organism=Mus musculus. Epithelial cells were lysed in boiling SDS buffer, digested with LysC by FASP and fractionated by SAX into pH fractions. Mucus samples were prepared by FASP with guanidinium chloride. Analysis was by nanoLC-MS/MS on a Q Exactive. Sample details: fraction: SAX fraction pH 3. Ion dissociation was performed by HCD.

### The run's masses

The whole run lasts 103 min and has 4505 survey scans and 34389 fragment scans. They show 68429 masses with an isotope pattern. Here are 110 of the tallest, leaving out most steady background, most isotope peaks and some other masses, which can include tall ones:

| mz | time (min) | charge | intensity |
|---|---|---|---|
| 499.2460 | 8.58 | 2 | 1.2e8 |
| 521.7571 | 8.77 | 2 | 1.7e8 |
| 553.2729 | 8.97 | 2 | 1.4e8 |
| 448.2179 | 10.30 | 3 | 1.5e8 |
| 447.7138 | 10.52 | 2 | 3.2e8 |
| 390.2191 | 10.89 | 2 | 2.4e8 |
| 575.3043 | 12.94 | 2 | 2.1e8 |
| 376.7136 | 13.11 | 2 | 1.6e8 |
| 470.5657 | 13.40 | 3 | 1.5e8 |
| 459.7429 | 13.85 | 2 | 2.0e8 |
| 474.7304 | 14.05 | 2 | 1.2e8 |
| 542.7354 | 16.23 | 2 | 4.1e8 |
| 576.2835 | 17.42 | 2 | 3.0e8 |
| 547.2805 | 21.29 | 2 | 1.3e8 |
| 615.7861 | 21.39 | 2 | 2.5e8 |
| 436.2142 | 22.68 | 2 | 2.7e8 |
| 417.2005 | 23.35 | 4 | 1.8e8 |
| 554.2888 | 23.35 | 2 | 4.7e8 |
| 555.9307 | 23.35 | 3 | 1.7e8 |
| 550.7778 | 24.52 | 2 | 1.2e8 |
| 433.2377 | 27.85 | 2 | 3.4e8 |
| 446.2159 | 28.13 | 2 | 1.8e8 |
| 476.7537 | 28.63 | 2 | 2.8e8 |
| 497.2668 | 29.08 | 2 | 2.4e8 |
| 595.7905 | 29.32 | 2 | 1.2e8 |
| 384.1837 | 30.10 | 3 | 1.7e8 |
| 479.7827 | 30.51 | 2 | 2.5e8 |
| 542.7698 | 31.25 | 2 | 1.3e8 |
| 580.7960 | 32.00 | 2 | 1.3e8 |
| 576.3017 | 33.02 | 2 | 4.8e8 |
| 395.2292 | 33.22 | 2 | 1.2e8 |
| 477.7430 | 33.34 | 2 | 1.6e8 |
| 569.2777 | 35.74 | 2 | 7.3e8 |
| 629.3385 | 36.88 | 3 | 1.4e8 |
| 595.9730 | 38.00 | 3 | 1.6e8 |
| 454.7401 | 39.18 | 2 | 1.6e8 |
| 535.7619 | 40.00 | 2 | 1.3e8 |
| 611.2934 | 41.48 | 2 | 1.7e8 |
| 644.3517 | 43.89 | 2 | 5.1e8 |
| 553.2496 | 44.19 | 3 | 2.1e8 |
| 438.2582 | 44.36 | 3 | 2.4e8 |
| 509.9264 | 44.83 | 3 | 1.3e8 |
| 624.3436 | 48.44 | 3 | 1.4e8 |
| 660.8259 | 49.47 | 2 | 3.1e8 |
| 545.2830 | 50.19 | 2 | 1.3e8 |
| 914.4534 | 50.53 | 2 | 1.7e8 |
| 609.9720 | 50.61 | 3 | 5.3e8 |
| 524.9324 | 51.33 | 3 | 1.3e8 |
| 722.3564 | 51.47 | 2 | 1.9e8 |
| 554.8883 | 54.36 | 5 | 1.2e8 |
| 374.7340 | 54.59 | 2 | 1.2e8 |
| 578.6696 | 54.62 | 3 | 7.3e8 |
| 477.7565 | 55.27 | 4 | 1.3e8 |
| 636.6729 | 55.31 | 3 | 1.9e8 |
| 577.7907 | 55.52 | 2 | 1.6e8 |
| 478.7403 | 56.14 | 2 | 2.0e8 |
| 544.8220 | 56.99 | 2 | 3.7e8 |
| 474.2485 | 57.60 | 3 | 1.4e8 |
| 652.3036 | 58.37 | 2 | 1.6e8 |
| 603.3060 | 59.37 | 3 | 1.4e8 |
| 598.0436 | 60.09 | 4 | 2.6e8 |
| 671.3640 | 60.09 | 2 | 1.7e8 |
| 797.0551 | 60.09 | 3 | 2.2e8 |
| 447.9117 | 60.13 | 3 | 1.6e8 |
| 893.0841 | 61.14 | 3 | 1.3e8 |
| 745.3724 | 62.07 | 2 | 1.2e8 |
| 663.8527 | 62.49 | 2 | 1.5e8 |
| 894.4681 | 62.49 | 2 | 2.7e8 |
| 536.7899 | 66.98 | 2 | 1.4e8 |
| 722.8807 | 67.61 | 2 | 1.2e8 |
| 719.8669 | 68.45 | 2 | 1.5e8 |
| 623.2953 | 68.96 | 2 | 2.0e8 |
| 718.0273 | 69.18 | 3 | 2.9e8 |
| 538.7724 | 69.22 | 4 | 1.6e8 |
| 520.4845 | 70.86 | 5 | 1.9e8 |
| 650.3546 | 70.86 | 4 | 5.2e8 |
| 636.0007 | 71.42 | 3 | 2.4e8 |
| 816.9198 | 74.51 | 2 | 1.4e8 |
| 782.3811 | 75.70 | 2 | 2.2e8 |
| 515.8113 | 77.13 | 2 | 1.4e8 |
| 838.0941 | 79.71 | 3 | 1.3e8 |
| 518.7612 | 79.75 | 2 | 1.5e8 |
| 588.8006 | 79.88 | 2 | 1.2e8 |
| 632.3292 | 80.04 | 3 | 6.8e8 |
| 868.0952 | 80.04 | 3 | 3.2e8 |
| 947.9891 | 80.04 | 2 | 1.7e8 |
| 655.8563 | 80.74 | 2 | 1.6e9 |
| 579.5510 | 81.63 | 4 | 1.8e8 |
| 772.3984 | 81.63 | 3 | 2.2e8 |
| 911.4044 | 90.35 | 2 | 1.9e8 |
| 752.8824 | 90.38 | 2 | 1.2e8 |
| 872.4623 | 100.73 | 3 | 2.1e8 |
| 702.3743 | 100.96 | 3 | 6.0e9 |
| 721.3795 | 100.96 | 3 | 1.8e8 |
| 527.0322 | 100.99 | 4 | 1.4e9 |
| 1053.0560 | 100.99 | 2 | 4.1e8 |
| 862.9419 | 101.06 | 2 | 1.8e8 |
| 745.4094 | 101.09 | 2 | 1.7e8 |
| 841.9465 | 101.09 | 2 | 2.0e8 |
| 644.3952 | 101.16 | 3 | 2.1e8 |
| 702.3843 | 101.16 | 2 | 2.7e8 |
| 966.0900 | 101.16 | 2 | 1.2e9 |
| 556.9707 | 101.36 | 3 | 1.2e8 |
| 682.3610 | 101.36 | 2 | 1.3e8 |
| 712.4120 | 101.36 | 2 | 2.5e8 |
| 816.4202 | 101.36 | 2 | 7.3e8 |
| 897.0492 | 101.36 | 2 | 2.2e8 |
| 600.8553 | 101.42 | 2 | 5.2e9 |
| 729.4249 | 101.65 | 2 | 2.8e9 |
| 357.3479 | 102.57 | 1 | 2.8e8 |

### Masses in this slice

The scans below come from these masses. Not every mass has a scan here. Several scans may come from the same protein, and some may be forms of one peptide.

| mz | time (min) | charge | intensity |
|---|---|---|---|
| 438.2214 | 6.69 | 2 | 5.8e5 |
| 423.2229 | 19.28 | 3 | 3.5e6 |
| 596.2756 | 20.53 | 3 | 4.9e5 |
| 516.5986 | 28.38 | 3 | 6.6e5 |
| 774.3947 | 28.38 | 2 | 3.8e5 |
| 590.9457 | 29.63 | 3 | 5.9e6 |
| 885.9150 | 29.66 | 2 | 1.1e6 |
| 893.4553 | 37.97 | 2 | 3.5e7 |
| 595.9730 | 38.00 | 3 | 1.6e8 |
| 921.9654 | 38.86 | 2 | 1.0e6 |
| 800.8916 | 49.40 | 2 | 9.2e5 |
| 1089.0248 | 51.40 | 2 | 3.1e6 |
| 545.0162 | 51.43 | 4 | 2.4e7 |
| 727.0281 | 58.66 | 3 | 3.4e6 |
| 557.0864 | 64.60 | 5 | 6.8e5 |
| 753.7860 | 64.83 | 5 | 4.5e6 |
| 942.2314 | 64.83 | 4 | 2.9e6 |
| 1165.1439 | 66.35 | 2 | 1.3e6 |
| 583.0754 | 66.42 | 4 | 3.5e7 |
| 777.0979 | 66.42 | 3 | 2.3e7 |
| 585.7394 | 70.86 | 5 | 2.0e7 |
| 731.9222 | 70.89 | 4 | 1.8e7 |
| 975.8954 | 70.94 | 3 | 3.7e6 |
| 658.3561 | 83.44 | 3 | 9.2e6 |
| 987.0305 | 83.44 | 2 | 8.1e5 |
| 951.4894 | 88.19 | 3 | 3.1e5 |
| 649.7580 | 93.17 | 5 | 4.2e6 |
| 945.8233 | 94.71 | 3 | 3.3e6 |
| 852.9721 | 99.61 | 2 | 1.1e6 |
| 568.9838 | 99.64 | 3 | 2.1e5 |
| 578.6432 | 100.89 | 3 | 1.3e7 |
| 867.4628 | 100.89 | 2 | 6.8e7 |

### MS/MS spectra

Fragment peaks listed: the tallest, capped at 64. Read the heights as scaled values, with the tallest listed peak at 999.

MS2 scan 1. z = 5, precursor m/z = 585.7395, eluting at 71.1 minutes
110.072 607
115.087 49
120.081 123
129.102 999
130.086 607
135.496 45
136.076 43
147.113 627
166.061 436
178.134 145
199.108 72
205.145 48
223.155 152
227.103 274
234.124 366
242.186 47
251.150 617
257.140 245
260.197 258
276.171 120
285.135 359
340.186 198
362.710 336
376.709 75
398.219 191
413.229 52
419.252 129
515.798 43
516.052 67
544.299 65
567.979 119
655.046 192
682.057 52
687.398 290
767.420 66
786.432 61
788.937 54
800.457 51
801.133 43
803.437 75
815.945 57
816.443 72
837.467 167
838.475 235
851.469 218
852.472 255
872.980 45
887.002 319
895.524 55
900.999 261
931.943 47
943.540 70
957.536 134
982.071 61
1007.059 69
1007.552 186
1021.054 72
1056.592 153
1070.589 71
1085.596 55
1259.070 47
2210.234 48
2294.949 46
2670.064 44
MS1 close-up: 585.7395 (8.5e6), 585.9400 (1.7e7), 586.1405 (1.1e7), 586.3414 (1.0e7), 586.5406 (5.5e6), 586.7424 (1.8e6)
Peak labels: y1 +K at 147.11 | y2 +I at 260.20 | y17^2+ at 982.07 | y17^3+ at 655.05 | y18^3+ +P at 687.40 | y21^3+ +PEL at 800.46 | b2 +IH at 251.15 | b3 +F at 398.22 | b6^2+ +KPE at 376.71 | y1-H2O at 129.10 | y1-NH3 at 130.09 | y2-H2O at 242.19 | a2 at 223.16 | internal-PEL at 340.19 | internal-HFK at 413.23 | immonium H at 110.07 | immonium F at 120.08
Peptide call: IHFKPELPPERNQLIQRLPMGAVIK
Certainty: probable

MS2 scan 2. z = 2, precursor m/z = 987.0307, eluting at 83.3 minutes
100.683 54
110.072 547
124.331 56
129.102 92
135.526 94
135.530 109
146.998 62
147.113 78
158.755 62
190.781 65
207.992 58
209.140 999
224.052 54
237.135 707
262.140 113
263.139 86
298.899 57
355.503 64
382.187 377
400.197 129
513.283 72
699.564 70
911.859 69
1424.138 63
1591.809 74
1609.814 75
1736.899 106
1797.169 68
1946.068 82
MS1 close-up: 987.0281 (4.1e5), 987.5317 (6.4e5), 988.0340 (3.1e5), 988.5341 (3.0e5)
Peak labels: y1 +K at 147.11 | y2 +D at 262.14 | b2 +HV at 237.14 | b3 +Y at 400.20 | b4 +L at 513.28 | y1-H2O at 129.10 | b3-H2O at 382.19 | a2 at 209.14 | internal-VY at 263.14 | immonium H at 110.07
Peptide call: HVYLVTELMRGGELLDK
Certainty: probable

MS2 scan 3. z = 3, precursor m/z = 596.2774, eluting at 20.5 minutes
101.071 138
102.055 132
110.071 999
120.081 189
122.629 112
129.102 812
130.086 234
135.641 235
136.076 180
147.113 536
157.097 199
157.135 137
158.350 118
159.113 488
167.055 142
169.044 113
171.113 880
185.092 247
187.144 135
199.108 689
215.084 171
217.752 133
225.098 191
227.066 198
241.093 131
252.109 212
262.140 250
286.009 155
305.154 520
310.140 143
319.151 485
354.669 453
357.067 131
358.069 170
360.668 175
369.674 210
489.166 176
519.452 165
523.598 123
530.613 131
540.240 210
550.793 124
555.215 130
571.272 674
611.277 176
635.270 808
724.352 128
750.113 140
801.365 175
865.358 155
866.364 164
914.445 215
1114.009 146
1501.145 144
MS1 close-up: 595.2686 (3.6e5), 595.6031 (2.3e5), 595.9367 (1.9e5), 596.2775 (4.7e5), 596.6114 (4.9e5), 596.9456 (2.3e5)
Peak labels: y1 +K at 147.11 | y2 +D at 262.14 | y5 +PM[Oxidation]E at 635.27 | y7 +TE at 865.36 | b2 +TP at 199.11 | b7^2+ at 369.67 | y1-H2O at 129.10 | y1-NH3 at 130.09 | y5-CH4SO at 571.27 | y7-CH4SO at 801.37 | y8-CH4SO at 914.45 | b7-H2O^2+ at 360.67 | a2 at 171.11 | internal-PM[Oxidation]ED at 489.17 | immonium E at 102.06 | immonium H at 110.07 | y7 13C at 866.36
Peptide call: TPSVESHALTEPM[Oxidation]EDK
Certainty: probable

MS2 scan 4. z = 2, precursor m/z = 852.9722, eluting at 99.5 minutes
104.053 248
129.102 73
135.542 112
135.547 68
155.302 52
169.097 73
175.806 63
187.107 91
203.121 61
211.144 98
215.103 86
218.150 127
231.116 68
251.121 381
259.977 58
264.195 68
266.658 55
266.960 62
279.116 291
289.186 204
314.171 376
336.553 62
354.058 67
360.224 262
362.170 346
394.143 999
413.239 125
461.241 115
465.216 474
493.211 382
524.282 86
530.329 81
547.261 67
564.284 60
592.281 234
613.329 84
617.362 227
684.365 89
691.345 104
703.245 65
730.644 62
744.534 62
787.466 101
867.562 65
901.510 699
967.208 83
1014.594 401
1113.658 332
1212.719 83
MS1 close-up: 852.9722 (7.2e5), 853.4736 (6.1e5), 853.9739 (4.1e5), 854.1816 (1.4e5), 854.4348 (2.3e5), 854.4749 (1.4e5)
Peak labels: y2 +AK at 218.15 | y3 +A at 289.19 | y4 +A at 360.22 | y6 +GL at 530.33 | y7 +S at 617.36 | y9 +GI at 787.47 | y11 +GG at 901.51 | y12 +I at 1014.59 | y13 +V at 1113.66 | y14 +V at 1212.72 | b2 +MF at 279.12 | b3 +D at 394.14 | b4 +V at 493.21 | b5 +V at 592.28 | b6 +V at 691.35 | y1-H2O at 129.10 | a2 at 251.12 | a4 at 465.22 | a5 at 564.28 | internal-DV-CO at 187.11 | internal-DV at 215.10 | internal-DVV at 314.17 | internal-FDV at 362.17 | internal-DVVV at 413.24 | internal-FDVV at 461.24 | immonium M at 104.05
Peptide call: MFDVVVIGGGISGLAAAK
Certainty: secure

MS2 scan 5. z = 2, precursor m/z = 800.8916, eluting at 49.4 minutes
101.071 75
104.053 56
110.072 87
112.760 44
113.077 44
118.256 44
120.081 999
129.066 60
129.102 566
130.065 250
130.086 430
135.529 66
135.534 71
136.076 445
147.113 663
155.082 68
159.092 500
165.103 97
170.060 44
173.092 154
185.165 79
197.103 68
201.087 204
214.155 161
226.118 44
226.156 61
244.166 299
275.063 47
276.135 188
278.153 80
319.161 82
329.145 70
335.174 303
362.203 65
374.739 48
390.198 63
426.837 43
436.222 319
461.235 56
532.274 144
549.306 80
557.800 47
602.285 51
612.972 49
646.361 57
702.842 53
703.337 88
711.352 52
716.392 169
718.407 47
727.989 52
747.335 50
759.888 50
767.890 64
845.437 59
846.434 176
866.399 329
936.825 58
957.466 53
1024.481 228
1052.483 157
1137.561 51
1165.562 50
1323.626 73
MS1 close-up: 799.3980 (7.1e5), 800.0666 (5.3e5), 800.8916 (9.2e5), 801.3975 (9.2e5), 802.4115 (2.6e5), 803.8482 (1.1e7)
Peak labels: y1 +K at 147.11 | y2 +M at 278.15 | y3 +G at 335.17 | y4 +T at 436.22 | y5 +L at 549.31 | b6 at 602.29 | b7 +T at 703.34 | b8 +Y at 866.40 | b9 +W at 1052.48 | b10 +L at 1165.56 | b12 +TG at 1323.63 | y1-H2O at 129.10 | y1-NH3 at 130.09 | y5-NH3 at 532.27 | b2-NH3 at 197.10 | a9 at 1024.48 | a10 at 1137.56 | immonium M at 104.05 | immonium Y at 136.08 | immonium W at 159.09
Peptide call: GRGTETTYWLTGMK
Certainty: secure

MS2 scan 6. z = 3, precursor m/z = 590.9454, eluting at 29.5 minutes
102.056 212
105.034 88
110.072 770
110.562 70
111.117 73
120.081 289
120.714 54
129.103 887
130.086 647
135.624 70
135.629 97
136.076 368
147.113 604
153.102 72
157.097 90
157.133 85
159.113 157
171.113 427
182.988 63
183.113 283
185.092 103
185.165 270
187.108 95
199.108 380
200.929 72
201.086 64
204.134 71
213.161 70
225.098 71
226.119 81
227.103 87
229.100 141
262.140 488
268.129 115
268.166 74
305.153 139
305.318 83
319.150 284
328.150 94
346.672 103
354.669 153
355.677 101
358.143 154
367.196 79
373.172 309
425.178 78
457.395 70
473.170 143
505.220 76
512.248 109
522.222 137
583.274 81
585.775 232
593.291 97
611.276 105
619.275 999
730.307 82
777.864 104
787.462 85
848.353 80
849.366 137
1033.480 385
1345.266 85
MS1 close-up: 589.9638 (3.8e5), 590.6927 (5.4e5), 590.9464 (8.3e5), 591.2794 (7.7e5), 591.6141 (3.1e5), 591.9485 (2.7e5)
Against scan 3, the neutral mass is about 16.00 Da lighter. Shared peaks include scan 3's b2, y1 and y2. Moved by the same mass: that scan's y5 to 619.28, y7 to 849.37.
Peak labels: y1 +K at 147.11 | y2 +D at 262.14 | y4 +ME at 522.22 | y5 +P at 619.28 | y7 +TE at 849.37 | y9 +AL at 1033.48 | y10^2+ +H at 585.78 | b2 +TP at 199.11 | y1-H2O at 129.10 | y1-NH3 at 130.09 | y3-H2O at 373.17 | y6-H2O at 730.31 | y14-H2O^2+ at 777.86 | b3-H2O at 268.13 | b4-H2O at 367.20 | b6-H2O at 583.27 | a2 at 171.11 | internal-PS-CO at 157.10 | internal-SV-CO at 159.11 | internal-PS at 185.09 | internal-SV at 187.11 | internal-SH at 225.10 | internal-EP at 227.10 | internal-PM at 229.10 | internal-TEP at 328.15 | internal-EPM at 358.14 | internal-ESHA at 425.18 | internal-PMED at 473.17 | immonium E at 102.06 | immonium H at 110.07
Peptide call: TPSVESHALTEPMEDK
Certainty: secure

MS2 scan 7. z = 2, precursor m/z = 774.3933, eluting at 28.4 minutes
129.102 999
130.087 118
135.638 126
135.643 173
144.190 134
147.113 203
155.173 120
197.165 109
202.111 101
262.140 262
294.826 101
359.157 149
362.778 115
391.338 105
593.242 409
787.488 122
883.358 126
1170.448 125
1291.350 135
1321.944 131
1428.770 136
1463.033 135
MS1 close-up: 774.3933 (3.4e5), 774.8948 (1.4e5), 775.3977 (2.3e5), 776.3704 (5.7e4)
Peak labels: y1 +K at 147.11 | y2 +D at 262.14 | y5 +SED at 593.24 | y1-H2O at 129.10 | y1-NH3 at 130.09 | y3-H2O at 359.16
Peptide call: KLETQEILSEDDK
Certainty: probable

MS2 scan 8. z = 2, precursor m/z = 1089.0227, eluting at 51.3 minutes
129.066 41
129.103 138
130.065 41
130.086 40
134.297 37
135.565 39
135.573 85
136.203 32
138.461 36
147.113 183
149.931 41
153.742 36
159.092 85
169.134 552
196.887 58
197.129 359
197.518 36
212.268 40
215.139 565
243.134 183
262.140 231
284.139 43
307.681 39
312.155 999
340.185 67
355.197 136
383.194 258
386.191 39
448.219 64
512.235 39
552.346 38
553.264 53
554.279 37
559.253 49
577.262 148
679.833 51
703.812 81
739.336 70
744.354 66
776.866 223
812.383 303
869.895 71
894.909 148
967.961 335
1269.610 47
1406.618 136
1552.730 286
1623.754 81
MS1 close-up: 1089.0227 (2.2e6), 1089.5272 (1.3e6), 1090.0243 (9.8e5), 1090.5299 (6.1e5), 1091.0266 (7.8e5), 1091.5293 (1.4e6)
Peak labels: y1 +K at 147.11 | y2 +D at 262.14 | y3 +W at 448.22 | y4 +E at 577.26 | y10 at 1269.61 | y12 +PW at 1552.73 | y12^2+ at 776.87 | y13 +A at 1623.75 | y13^2+ at 812.38 | y14^2+ +D at 869.90 | y16^2+ +PV at 967.96 | b2 +EI at 243.13 | b3 +P at 340.19 | b5 +VD at 554.28 | y1-H2O at 129.10 | y1-NH3 at 130.09 | y4-H2O at 559.25 | a2 at 215.14 | internal-PV-CO at 169.13 | internal-PV at 197.13 | internal-PW at 284.14 | internal-PVD at 312.16 | internal-PVDA at 383.19 | immonium W at 159.09
Peptide call: EIPVDAPWQARHAEEWDK
Certainty: secure

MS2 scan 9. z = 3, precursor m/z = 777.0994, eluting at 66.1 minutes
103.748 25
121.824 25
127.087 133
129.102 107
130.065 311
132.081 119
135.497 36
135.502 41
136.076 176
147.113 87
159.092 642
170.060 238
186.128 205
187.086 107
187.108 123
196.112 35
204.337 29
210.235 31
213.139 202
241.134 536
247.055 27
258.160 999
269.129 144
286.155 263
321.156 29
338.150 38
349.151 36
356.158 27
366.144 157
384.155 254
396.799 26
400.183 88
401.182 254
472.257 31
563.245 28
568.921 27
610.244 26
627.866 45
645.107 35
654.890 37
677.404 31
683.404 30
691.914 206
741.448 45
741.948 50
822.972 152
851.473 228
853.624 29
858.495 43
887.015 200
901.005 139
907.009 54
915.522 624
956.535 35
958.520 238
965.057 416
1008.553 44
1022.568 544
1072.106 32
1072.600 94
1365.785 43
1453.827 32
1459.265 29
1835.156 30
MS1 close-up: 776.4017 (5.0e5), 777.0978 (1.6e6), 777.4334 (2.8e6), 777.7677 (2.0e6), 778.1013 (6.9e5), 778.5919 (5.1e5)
Peak labels: y1 +K at 147.11 | y12^2+ at 691.91 | y13^2+ +V at 741.45 | y14^2+ +Y at 822.97 | y15^2+ +A at 858.50 | y16^2+ +G at 887.02 | y17^2+ +G at 915.52 | y18^2+ +V at 965.06 | y19^2+ +D at 1022.57 | y20^2+ +V at 1072.11 | b2 +WV at 286.16 | b3 +D at 401.18 | y1-H2O at 129.10 | y11-NH3^2+ at 654.89 | y12-NH3 at 1365.79 | y12-NH3^2+ at 683.40 | y17-NH3^2+ at 907.01 | y18-NH3^2+ at 956.54 | a2 at 258.16 | internal-GGAY at 349.15 | immonium Y at 136.08 | immonium W at 159.09 | y13^2+ 13C at 741.95
Peptide call: WVDVGGAYVGPTQNRILRLSK
Certainty: secure

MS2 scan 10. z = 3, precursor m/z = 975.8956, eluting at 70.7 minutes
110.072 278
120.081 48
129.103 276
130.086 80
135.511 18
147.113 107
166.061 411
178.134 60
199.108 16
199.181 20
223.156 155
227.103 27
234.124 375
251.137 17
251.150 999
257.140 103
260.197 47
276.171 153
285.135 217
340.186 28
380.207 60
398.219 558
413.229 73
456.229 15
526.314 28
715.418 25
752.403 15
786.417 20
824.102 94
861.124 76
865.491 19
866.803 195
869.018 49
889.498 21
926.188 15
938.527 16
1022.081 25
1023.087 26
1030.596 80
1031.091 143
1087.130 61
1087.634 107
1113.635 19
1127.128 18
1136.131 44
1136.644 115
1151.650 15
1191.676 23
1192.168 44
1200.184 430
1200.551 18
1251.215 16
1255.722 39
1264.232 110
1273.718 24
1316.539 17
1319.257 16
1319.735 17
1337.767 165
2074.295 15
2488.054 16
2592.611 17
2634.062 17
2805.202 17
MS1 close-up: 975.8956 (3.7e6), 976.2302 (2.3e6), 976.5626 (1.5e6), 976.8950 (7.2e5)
Peak labels: y1 +K at 147.11 | y2 +I at 260.20 | y7 at 715.42 | y15^2+ at 869.02 | y18^2+ +PPE at 1030.60 | y19^2+ +L at 1087.13 | y20^2+ +E at 1151.65 | y21^2+ +P at 1200.18 | y22^2+ +K at 1264.23 | y23^2+ +F at 1337.77 | b2 +IH at 251.15 | b3 +F at 398.22 | b4 +K at 526.31 | b6 +PE at 752.40 | b7 +L at 865.49 | y1-H2O at 129.10 | y1-NH3 at 130.09 | y18-NH3^2+ at 1022.08 | y21-NH3^2+ at 1191.68 | y22-NH3^2+ at 1255.72 | b3-H2O at 380.21 | a2 at 223.16 | internal-PE-CO at 199.11 | internal-PE at 227.10 | internal-HF-CO at 257.14 | internal-FK at 276.17 | internal-HF at 285.14 | internal-PEL at 340.19 | internal-HFK at 413.23 | internal-PMGAV at 456.23 | immonium H at 110.07 | immonium F at 120.08 | y18^2+ 13C at 1031.09 | y19^2+ 13C at 1087.63 | y21-NH3^2+ 13C at 1192.17
Peptide call: IHFKPELPPERNQLIQRLPMGAVIK picked at isotope +1
Certainty: probable

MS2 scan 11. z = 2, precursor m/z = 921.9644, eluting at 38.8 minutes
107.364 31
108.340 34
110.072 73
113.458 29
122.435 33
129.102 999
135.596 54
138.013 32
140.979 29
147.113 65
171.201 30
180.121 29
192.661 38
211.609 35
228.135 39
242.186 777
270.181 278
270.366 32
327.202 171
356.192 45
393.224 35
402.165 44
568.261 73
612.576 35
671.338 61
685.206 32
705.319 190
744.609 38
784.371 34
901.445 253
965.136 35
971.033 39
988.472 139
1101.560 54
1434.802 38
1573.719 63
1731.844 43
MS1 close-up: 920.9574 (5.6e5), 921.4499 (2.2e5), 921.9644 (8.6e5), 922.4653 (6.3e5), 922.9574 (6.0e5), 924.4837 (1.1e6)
Peak labels: y1 +K at 147.11 | y4 +YEE at 568.26 | y5 +H at 705.32 | y7 +PV at 901.45 | y8 +S at 988.47 | y9 +L at 1101.56 | b2 +[Carbamidomethyl]-VL at 270.18 | b3 +G at 327.20 | b6 +SQE at 671.34 | a1 at 129.10 | a2 at 242.19 | internal-GSQE at 402.17 | immonium H at 110.07
Peptide call: [Carbamidomethyl]-VLGSQEALSPVHYEEK
Certainty: favoured

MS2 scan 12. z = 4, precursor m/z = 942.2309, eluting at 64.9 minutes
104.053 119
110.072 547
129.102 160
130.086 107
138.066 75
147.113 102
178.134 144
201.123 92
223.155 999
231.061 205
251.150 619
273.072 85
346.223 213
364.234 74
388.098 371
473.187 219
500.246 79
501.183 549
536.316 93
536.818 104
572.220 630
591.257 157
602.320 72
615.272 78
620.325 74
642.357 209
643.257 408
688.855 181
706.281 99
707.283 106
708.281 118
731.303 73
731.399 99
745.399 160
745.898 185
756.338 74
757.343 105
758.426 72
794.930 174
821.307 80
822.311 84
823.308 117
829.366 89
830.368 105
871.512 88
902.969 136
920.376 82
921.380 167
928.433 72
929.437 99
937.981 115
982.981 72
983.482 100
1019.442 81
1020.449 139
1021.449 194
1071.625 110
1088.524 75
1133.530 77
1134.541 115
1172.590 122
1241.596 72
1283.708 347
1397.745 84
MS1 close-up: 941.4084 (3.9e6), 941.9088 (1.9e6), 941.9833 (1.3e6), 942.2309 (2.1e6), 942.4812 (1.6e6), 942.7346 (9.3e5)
Peak labels: y1 +K at 147.11 | y7 at 602.32 | y8 +R at 758.43 | y9 +L at 871.51 | y11 +TV at 1071.63 | y11^2+ at 536.32 | y13 +PD at 1283.71 | y13^2+ at 642.36 | y14 +N at 1397.75 | y21^2+ at 1088.52 | b2 +HI at 251.15 | b3 +I at 364.23 | b12^2+ at 688.86 | b13^2+ +L at 745.40 | b14^2+ +V at 794.93 | b16^2+ +TD at 902.97 | b17^2+ +C[Carbamidomethyl] at 982.98 | y1-H2O at 129.10 | y1-NH3 at 130.09 | b3-H2O at 346.22 | a2 at 223.16 | internal-VT at 201.12 | immonium M at 104.05 | immonium H at 110.07 | y11^2+ 13C at 536.82 | b13^2+ 13C at 745.90 | b17^2+ 13C at 983.48
Peptide call: HIITTTRSHSNQLVTDC[Carbamidomethyl]ISAMNPDTVLRVGGAGNK picked at isotope +2
Certainty: probable

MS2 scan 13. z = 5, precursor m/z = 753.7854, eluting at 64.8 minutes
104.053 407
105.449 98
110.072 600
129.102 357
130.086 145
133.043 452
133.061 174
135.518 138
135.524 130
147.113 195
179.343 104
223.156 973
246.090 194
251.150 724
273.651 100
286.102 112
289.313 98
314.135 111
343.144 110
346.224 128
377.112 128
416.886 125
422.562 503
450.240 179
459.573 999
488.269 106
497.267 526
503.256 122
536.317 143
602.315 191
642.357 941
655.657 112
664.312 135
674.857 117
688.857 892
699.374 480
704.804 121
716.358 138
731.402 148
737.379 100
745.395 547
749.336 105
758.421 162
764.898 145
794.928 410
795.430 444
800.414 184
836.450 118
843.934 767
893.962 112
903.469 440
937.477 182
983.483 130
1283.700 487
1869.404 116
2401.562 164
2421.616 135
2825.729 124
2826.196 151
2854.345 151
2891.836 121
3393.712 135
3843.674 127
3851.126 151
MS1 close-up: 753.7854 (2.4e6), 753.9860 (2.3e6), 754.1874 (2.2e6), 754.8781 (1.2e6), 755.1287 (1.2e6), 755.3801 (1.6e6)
Peak labels: y1 +K at 147.11 | y6 at 503.26 | y8 +RV at 758.42 | y11^2+ +TVL at 536.32 | y13 +PD at 1283.70 | y13^2+ at 642.36 | y14^2+ +N at 699.37 | y15^2+ +M at 764.90 | y16^2+ +A at 800.41 | y17^2+ +S at 843.93 | b2 +HI at 251.15 | b11^3+ at 416.89 | b12^2+ +Q at 688.86 | b12^3+ at 459.57 | b13^2+ +L at 745.40 | b13^3+ at 497.27 | b14^2+ +V at 794.93 | b17^3+ +TDC[Carbamidomethyl] at 655.66 | y1-H2O at 129.10 | y1-NH3 at 130.09 | b3-H2O at 346.22 | b15-H2O^2+ at 836.45 | b16-H2O^2+ at 893.96 | a2 at 223.16 | internal-MN at 246.09 | internal-PDT at 314.14 | internal-MNP at 343.14 | internal-TDC[Carbamidomethyl] at 377.11 | immonium M at 104.05 | immonium H at 110.07 | immonium C(cam) at 133.04 | b14^2+ 13C at 795.43
Peptide call: HIITTTRSHSNQLVTDC[Carbamidomethyl]ISAMNPDTVLRVGGAGNK picked at isotope +1
Certainty: secure

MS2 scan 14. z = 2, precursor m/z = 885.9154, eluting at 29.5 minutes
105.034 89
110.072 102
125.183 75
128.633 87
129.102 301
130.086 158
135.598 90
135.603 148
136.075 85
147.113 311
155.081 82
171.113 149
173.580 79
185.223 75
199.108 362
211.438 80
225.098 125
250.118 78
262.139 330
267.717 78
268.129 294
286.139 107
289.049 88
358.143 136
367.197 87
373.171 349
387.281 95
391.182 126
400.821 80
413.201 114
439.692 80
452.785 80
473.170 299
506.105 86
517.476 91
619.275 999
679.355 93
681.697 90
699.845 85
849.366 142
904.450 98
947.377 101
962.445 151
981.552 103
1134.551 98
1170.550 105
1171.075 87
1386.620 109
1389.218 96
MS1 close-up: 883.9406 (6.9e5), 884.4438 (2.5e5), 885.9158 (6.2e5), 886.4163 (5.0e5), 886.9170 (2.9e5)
Same neutral mass as scan 6, at another charge and at about the same time. Shared peaks include scan 6's b2, y1, y2, y5 and y7.
Peak labels: y1 +K at 147.11 | y2 +D at 262.14 | y3 +E at 391.18 | y5 +PM at 619.28 | y7 +TE at 849.37 | y8 +L at 962.45 | y10 +HA at 1170.55 | y12 +ES at 1386.62 | b2 +TP at 199.11 | b3 +S at 286.14 | y1-H2O at 129.10 | y1-NH3 at 130.09 | y3-H2O at 373.17 | b3-H2O at 268.13 | b4-H2O at 367.20 | b9-H2O at 904.45 | b11-H2O at 1134.55 | a2 at 171.11 | internal-SH at 225.10 | internal-EPM at 358.14 | internal-PSVE at 413.20 | internal-PMED at 473.17 | immonium H at 110.07
Peptide call: TPSVESHALTEPMEDK
Certainty: secure

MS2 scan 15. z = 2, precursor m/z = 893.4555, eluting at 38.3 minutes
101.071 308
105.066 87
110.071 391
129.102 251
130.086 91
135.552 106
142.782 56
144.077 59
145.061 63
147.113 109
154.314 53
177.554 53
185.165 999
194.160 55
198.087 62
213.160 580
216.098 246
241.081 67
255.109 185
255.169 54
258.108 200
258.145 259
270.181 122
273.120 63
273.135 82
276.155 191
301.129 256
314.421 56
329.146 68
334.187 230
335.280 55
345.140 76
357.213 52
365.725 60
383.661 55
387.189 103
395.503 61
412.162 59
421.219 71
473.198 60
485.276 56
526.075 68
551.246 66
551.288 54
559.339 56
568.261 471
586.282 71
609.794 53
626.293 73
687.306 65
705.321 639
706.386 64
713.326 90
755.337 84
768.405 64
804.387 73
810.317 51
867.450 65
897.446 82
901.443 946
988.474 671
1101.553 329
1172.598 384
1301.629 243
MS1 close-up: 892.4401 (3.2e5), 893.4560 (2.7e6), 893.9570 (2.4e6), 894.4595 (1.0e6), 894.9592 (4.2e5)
Peak labels: y1 +K at 147.11 | y2 +E at 276.16 | y4 +YE at 568.26 | y5 +H at 705.32 | y6 +V at 804.39 | y7 +P at 901.44 | y8 +S at 988.47 | y9 +L at 1101.55 | y9^2+ at 551.29 | y10 +A at 1172.60 | y11 +E at 1301.63 | b2 +VL at 213.16 | b3 +G at 270.18 | b4 +S at 357.21 | b5 +Q at 485.28 | y1-H2O at 129.10 | y1-NH3 at 130.09 | y2-H2O at 258.15 | y3-H2O at 387.19 | y5-H2O at 687.31 | b9-H2O at 867.45 | a2 at 185.17 | internal-GS at 145.06 | internal-SQ-H2O at 198.09 | internal-SQ at 216.10 | internal-GSQ-H2O at 255.11 | internal-QE at 258.11 | internal-GSQ at 273.12 | internal-HY-CO at 273.14 | internal-HY at 301.13 | internal-QEA at 329.15 | internal-PVH at 334.19 | internal-SQE at 345.14 | internal-SPVH at 421.22 | internal-PVHYE at 626.29 | internal-PVHYEE at 755.34 | immonium Q at 101.07 | immonium H at 110.07
Peptide call: VLGSQEALSPVHYEEK
Certainty: secure

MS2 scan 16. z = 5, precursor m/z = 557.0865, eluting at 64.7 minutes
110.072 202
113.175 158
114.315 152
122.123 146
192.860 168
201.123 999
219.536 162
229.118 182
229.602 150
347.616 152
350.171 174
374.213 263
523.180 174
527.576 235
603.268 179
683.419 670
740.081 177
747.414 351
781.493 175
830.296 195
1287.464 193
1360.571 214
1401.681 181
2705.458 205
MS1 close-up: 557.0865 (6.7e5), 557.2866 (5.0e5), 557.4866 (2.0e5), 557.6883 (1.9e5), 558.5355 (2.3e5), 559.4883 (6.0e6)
Peak labels: y6 at 747.41 | y6^2+ at 374.21 | b2 +DL at 229.12 | y6-CH4SO at 683.42 | a2 at 201.12 | immonium H at 110.07
Peptide call: DLDIFDRVGHSTAHDEIIPM[Oxidation]SIRK
Certainty: uncertain

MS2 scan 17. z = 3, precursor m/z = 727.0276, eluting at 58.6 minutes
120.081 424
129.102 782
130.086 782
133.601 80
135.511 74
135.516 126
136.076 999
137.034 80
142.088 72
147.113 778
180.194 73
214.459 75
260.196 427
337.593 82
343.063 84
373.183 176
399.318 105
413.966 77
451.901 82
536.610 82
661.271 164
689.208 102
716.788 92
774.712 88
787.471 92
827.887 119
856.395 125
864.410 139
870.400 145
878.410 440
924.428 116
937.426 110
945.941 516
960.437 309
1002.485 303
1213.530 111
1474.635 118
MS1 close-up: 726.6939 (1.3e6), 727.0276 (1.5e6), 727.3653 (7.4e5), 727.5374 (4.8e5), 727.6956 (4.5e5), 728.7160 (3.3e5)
Peak labels: y1 +K at 147.11 | y2 +L at 260.20 | b3 +RTD at 373.18 | b5 +C[Carbamidomethyl]Q at 661.27 | b9 at 1213.53 | b13^2+ at 827.89 | b14^2+ +T at 878.41 | y1-H2O at 129.10 | y1-NH3 at 130.09 | y16-H2O^2+ at 1002.49 | immonium F at 120.08 | immonium Y at 136.08
Peptide call: RTDC[Carbamidomethyl]QFLYEVRGETYLK picked at isotope +1
Certainty: probable

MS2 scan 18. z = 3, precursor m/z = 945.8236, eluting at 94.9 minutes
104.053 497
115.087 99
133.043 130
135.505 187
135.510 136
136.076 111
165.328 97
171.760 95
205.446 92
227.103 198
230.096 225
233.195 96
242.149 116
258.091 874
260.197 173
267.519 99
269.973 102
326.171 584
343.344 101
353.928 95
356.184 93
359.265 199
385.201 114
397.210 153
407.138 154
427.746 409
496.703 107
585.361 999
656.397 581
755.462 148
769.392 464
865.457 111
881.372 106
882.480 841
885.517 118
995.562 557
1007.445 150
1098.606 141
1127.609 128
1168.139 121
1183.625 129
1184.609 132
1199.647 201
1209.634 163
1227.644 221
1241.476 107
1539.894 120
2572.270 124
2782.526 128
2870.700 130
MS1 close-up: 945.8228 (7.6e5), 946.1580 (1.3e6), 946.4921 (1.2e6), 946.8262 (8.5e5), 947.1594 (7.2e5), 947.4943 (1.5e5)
Peak labels: y2 +LK at 260.20 | y3 +V at 359.27 | y5 +PE at 585.36 | y6 +A at 656.40 | y7 +V at 755.46 | b2 +QL at 242.15 | b7 at 769.39 | b7^2+ at 385.20 | b8 +L at 882.48 | b9 +L at 995.56 | b11 +MT at 1227.64 | b8-NH3 at 865.46 | b11-H2O at 1209.63 | a11 at 1199.65 | internal-PE at 227.10 | internal-PC[Carbamidomethyl]-CO at 230.10 | internal-PC[Carbamidomethyl] at 258.09 | internal-PEV at 326.17 | internal-VAPE at 397.21 | immonium M at 104.05 | immonium C(cam) at 133.04 | immonium Y at 136.08
Peptide call: QLRAENGLLMTPC[Carbamidomethyl]YTANFVAPEVLK
Certainty: probable

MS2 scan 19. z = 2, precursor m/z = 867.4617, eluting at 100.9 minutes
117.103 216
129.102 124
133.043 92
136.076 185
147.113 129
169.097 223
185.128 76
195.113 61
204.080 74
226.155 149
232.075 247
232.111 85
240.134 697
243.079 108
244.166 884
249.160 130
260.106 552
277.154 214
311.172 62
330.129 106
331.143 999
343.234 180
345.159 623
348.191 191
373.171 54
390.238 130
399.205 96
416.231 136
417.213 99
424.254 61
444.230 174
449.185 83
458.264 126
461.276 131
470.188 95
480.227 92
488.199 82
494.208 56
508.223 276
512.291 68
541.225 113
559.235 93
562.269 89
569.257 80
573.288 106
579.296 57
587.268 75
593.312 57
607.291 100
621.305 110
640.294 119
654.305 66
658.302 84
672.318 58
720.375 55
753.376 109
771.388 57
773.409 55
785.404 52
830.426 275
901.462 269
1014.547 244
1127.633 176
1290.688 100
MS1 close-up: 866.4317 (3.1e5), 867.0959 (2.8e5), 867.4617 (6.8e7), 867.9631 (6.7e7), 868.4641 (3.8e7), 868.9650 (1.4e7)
Peak labels: y1 +K at 147.11 | y2 +P at 244.17 | y3 +V at 343.23 | y4 +D at 458.26 | y5 +D at 573.29 | y7 +TV at 773.41 | y8 +G at 830.43 | y9 +A at 901.46 | y10 +L at 1014.55 | y11 +I at 1127.63 | y12 +Y at 1290.69 | b2 +VC[Carbamidomethyl] at 260.11 | b3 +A at 331.14 | b4 +L at 444.23 | b5 +Y at 607.29 | b6 +I at 720.38 | y1-H2O at 129.10 | y2-H2O at 226.16 | a2 at 232.11 | a4 at 416.23 | a5 at 579.30 | internal-AL at 185.13 | internal-C[Carbamidomethyl]A-CO at 204.08 | internal-C[Carbamidomethyl]A at 232.08 | internal-LY-CO at 249.16 | internal-LY at 277.15 | internal-VDD at 330.13 | internal-C[Carbamidomethyl]AL at 345.16 | internal-ALY at 348.19 | internal-GTVD at 373.17 | internal-LYI at 390.24 | internal-ALYI at 461.28 | internal-C[Carbamidomethyl]ALY at 508.22 | immonium C(cam) at 133.04 | immonium Y at 136.08
Peptide call: VC[Carbamidomethyl]ALYILAGTVDDVPK
Certainty: secure

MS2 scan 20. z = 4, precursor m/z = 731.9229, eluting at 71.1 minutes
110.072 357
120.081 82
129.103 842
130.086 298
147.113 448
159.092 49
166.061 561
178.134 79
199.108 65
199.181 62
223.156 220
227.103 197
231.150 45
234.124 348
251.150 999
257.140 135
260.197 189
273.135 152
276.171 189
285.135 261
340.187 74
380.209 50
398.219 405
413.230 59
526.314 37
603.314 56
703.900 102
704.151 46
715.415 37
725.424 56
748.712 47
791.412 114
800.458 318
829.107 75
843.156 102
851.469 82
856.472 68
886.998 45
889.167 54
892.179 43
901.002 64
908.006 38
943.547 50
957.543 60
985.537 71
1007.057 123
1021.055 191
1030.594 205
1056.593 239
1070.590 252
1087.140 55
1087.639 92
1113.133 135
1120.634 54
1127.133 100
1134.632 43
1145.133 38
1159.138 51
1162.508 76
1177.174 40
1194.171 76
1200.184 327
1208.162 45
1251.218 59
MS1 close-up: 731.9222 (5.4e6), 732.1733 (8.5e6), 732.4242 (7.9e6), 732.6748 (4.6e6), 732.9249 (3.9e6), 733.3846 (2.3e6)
The same neutral mass as scan 1, at another charge and at about the same time. Recurring here: that scan's b2, b3, y1, y2 and y21^3+.
Peak labels: y1 +K at 147.11 | y2 +I at 260.20 | y7 at 715.42 | y18^2+ at 1030.59 | y19^2+ +L at 1087.14 | y21^2+ +PE at 1200.18 | y21^3+ at 800.46 | y22^3+ +K at 843.16 | y23^3+ +F at 892.18 | b2 +IH at 251.15 | b3 +F at 398.22 | b4 +K at 526.31 | b23^3+ at 889.17 | y1-H2O at 129.10 | y1-NH3 at 130.09 | b3-H2O at 380.21 | a2 at 223.16 | internal-PE-CO at 199.11 | internal-PE at 227.10 | internal-HF-CO at 257.14 | internal-FK at 276.17 | internal-HF at 285.14 | internal-PEL at 340.19 | internal-HFK at 413.23 | immonium H at 110.07 | immonium F at 120.08 | y19^2+ 13C at 1087.64
Peptide call: IHFKPELPPERNQLIQRLPMGAVIK
Certainty: probable

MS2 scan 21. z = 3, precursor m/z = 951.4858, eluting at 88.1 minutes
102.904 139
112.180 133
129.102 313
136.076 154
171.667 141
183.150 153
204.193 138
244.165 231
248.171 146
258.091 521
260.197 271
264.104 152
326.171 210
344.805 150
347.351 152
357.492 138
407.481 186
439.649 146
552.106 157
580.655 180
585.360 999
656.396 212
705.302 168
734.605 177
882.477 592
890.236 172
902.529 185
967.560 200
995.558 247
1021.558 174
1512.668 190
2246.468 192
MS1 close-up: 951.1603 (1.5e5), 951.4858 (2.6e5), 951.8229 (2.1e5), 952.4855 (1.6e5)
Peak labels: y2 +LK at 260.20 | y5 +PEV at 585.36 | y6 +A at 656.40 | y8 +FV at 902.53 | b8 at 882.48 | b9 +L at 995.56 | y1-H2O at 129.10 | a9 at 967.56 | internal-PEV at 326.17 | immonium Y at 136.08
Peptide call: QLRAENGLLM[Oxidation]TPC[Carbamidomethyl]YTANFVAPEVLK picked at isotope +1
Certainty: uncertain
Lower-ranked matches: QLRAENGLLM[Oxidation]TPC[Carbamidomethyl]YTAN[Deamidated]FVAPEVLK - uncertain
The 1 Da shift has two readings: isotope or deamidation.

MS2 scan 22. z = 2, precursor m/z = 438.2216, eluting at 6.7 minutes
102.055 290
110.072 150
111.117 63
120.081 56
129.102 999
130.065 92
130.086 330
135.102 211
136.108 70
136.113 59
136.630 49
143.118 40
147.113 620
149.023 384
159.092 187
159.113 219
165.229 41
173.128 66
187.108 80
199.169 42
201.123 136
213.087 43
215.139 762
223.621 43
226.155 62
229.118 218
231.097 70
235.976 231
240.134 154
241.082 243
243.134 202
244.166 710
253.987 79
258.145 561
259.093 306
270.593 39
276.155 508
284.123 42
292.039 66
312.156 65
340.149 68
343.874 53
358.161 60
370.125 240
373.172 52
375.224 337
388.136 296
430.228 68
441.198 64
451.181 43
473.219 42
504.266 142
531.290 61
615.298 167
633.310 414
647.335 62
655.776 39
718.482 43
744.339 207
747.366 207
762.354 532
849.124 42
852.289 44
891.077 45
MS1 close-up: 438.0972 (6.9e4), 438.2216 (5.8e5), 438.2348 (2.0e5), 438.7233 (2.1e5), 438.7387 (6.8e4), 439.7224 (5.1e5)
Peak labels: y1 +K at 147.11 | y2 +E at 276.16 | y3 +V at 375.22 | y4 +E at 504.27 | y5 +E at 633.31 | y6 +E at 762.35 | b2 +IE at 243.13 | y1-H2O at 129.10 | y1-NH3 at 130.09 | y2-H2O at 258.15 | y5-H2O at 615.30 | y6-H2O at 744.34 | a2 at 215.14 | internal-EV-CO at 201.12 | internal-EV at 229.12 | internal-EE-CO at 231.10 | internal-EE-H2O at 241.08 | internal-EE at 259.09 | internal-EEV-H2O at 340.15 | internal-EEV at 358.16 | internal-EEE-H2O at 370.13 | internal-EEE at 388.14 | immonium E at 102.06
Peptide call: IEEEVEK
Certainty: favoured
Lower-ranked matches: LEEEVEK - outside chance
The sequence fits with Ile and with Leu.

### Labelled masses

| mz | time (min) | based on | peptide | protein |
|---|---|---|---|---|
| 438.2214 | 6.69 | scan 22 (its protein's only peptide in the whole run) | IEEEVEK (I or L uncertain) | Xrn1 (or a close relative) (rests on one peptide) |
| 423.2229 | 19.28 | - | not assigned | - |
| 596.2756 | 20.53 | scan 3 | TPSVESHALTEPM[Oxidation]EDK | Myo15b |
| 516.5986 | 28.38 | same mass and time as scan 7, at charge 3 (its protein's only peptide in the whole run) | KLETQEILSEDDK | Baz2a (rests on one peptide) |
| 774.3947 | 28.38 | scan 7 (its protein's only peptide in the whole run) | KLETQEILSEDDK | Baz2a (rests on one peptide) |
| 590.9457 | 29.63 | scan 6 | TPSVESHALTEPMEDK | Myo15b |
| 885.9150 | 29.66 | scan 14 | TPSVESHALTEPMEDK | Myo15b |
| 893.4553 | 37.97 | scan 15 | VLGSQEALSPVHYEEK | Maoa |
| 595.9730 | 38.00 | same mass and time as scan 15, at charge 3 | VLGSQEALSPVHYEEK | Maoa |
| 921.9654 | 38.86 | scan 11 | [Carbamidomethyl]-VLGSQEALSPVHYEEK (uncertain) | Maoa, if the peptide is right |
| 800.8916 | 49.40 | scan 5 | GRGTETTYWLTGMK | Gucy2c |
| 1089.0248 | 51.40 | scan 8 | EIPVDAPWQARHAEEWDK | Maoa |
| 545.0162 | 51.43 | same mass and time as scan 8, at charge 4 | EIPVDAPWQARHAEEWDK | Maoa |
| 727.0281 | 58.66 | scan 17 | RTDC[Carbamidomethyl]QFLYEVRGETYLK picked at isotope +1 | Gucy2c |
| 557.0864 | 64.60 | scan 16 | DLDIFDRVGHSTAHDEIIPM[Oxidation]SIRK (uncertain) | Mlec, if the peptide is right |
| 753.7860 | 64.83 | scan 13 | HIITTTRSHSNQLVTDC[Carbamidomethyl]ISAMNPDTVLRVGGAGNK picked at isotope +1 | Bpnt1 |
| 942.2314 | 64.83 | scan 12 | HIITTTRSHSNQLVTDC[Carbamidomethyl]ISAMNPDTVLRVGGAGNK picked at isotope +2 | Bpnt1 |
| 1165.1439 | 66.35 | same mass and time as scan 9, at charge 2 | WVDVGGAYVGPTQNRILRLSK | Maoa |
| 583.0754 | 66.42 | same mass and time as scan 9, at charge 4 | WVDVGGAYVGPTQNRILRLSK | Maoa |
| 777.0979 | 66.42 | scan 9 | WVDVGGAYVGPTQNRILRLSK | Maoa |
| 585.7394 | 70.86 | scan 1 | IHFKPELPPERNQLIQRLPMGAVIK | Maoa |
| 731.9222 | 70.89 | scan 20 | IHFKPELPPERNQLIQRLPMGAVIK | Maoa |
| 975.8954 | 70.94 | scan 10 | IHFKPELPPERNQLIQRLPMGAVIK picked at isotope +1 | Maoa |
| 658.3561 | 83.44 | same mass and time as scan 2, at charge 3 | HVYLVTELMRGGELLDK | Rps6ka1 |
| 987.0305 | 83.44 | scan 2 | HVYLVTELMRGGELLDK | Rps6ka1 |
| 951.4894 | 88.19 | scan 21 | QLRAENGLLM[Oxidation]TPC[Carbamidomethyl]YTANFVAPEVLK picked at isotope +1 (uncertain) | Rps6ka1 (or a close relative) |
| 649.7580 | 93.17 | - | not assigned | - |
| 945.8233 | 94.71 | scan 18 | QLRAENGLLMTPC[Carbamidomethyl]YTANFVAPEVLK | Rps6ka1 (or a close relative) |
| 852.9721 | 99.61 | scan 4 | MFDVVVIGGGISGLAAAK | Maoa |
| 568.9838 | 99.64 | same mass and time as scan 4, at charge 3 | MFDVVVIGGGISGLAAAK | Maoa |
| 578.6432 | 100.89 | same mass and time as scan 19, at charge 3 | VC[Carbamidomethyl]ALYILAGTVDDVPK | Mlec |
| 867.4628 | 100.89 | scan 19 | VC[Carbamidomethyl]ALYILAGTVDDVPK | Mlec |

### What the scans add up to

- Scans 1, 4, 8, 9, 10, 15 and 20: 5 peptides of Amine oxidase [flavin-containing] A (Maoa, Q64133). These scans cover residues 13-30, 62-82, 137-154, 281-305 and 380-395 of its 526 residues. Scan 11 may belong here too.
- Scans 2, 18 and 21: 2 peptides of Ribosomal protein S6 kinase alpha-1 (Rps6ka1, P18653). These scans cover residues 473-489 and 552-576 of its 724 residues. 1 of the peptides could also come from a close relative.
- Scans 5 and 17: 2 peptides of Guanylyl cyclase C (Gucy2c, Q3UWA6). These scans cover residues 973-1003 of its 1072 residues.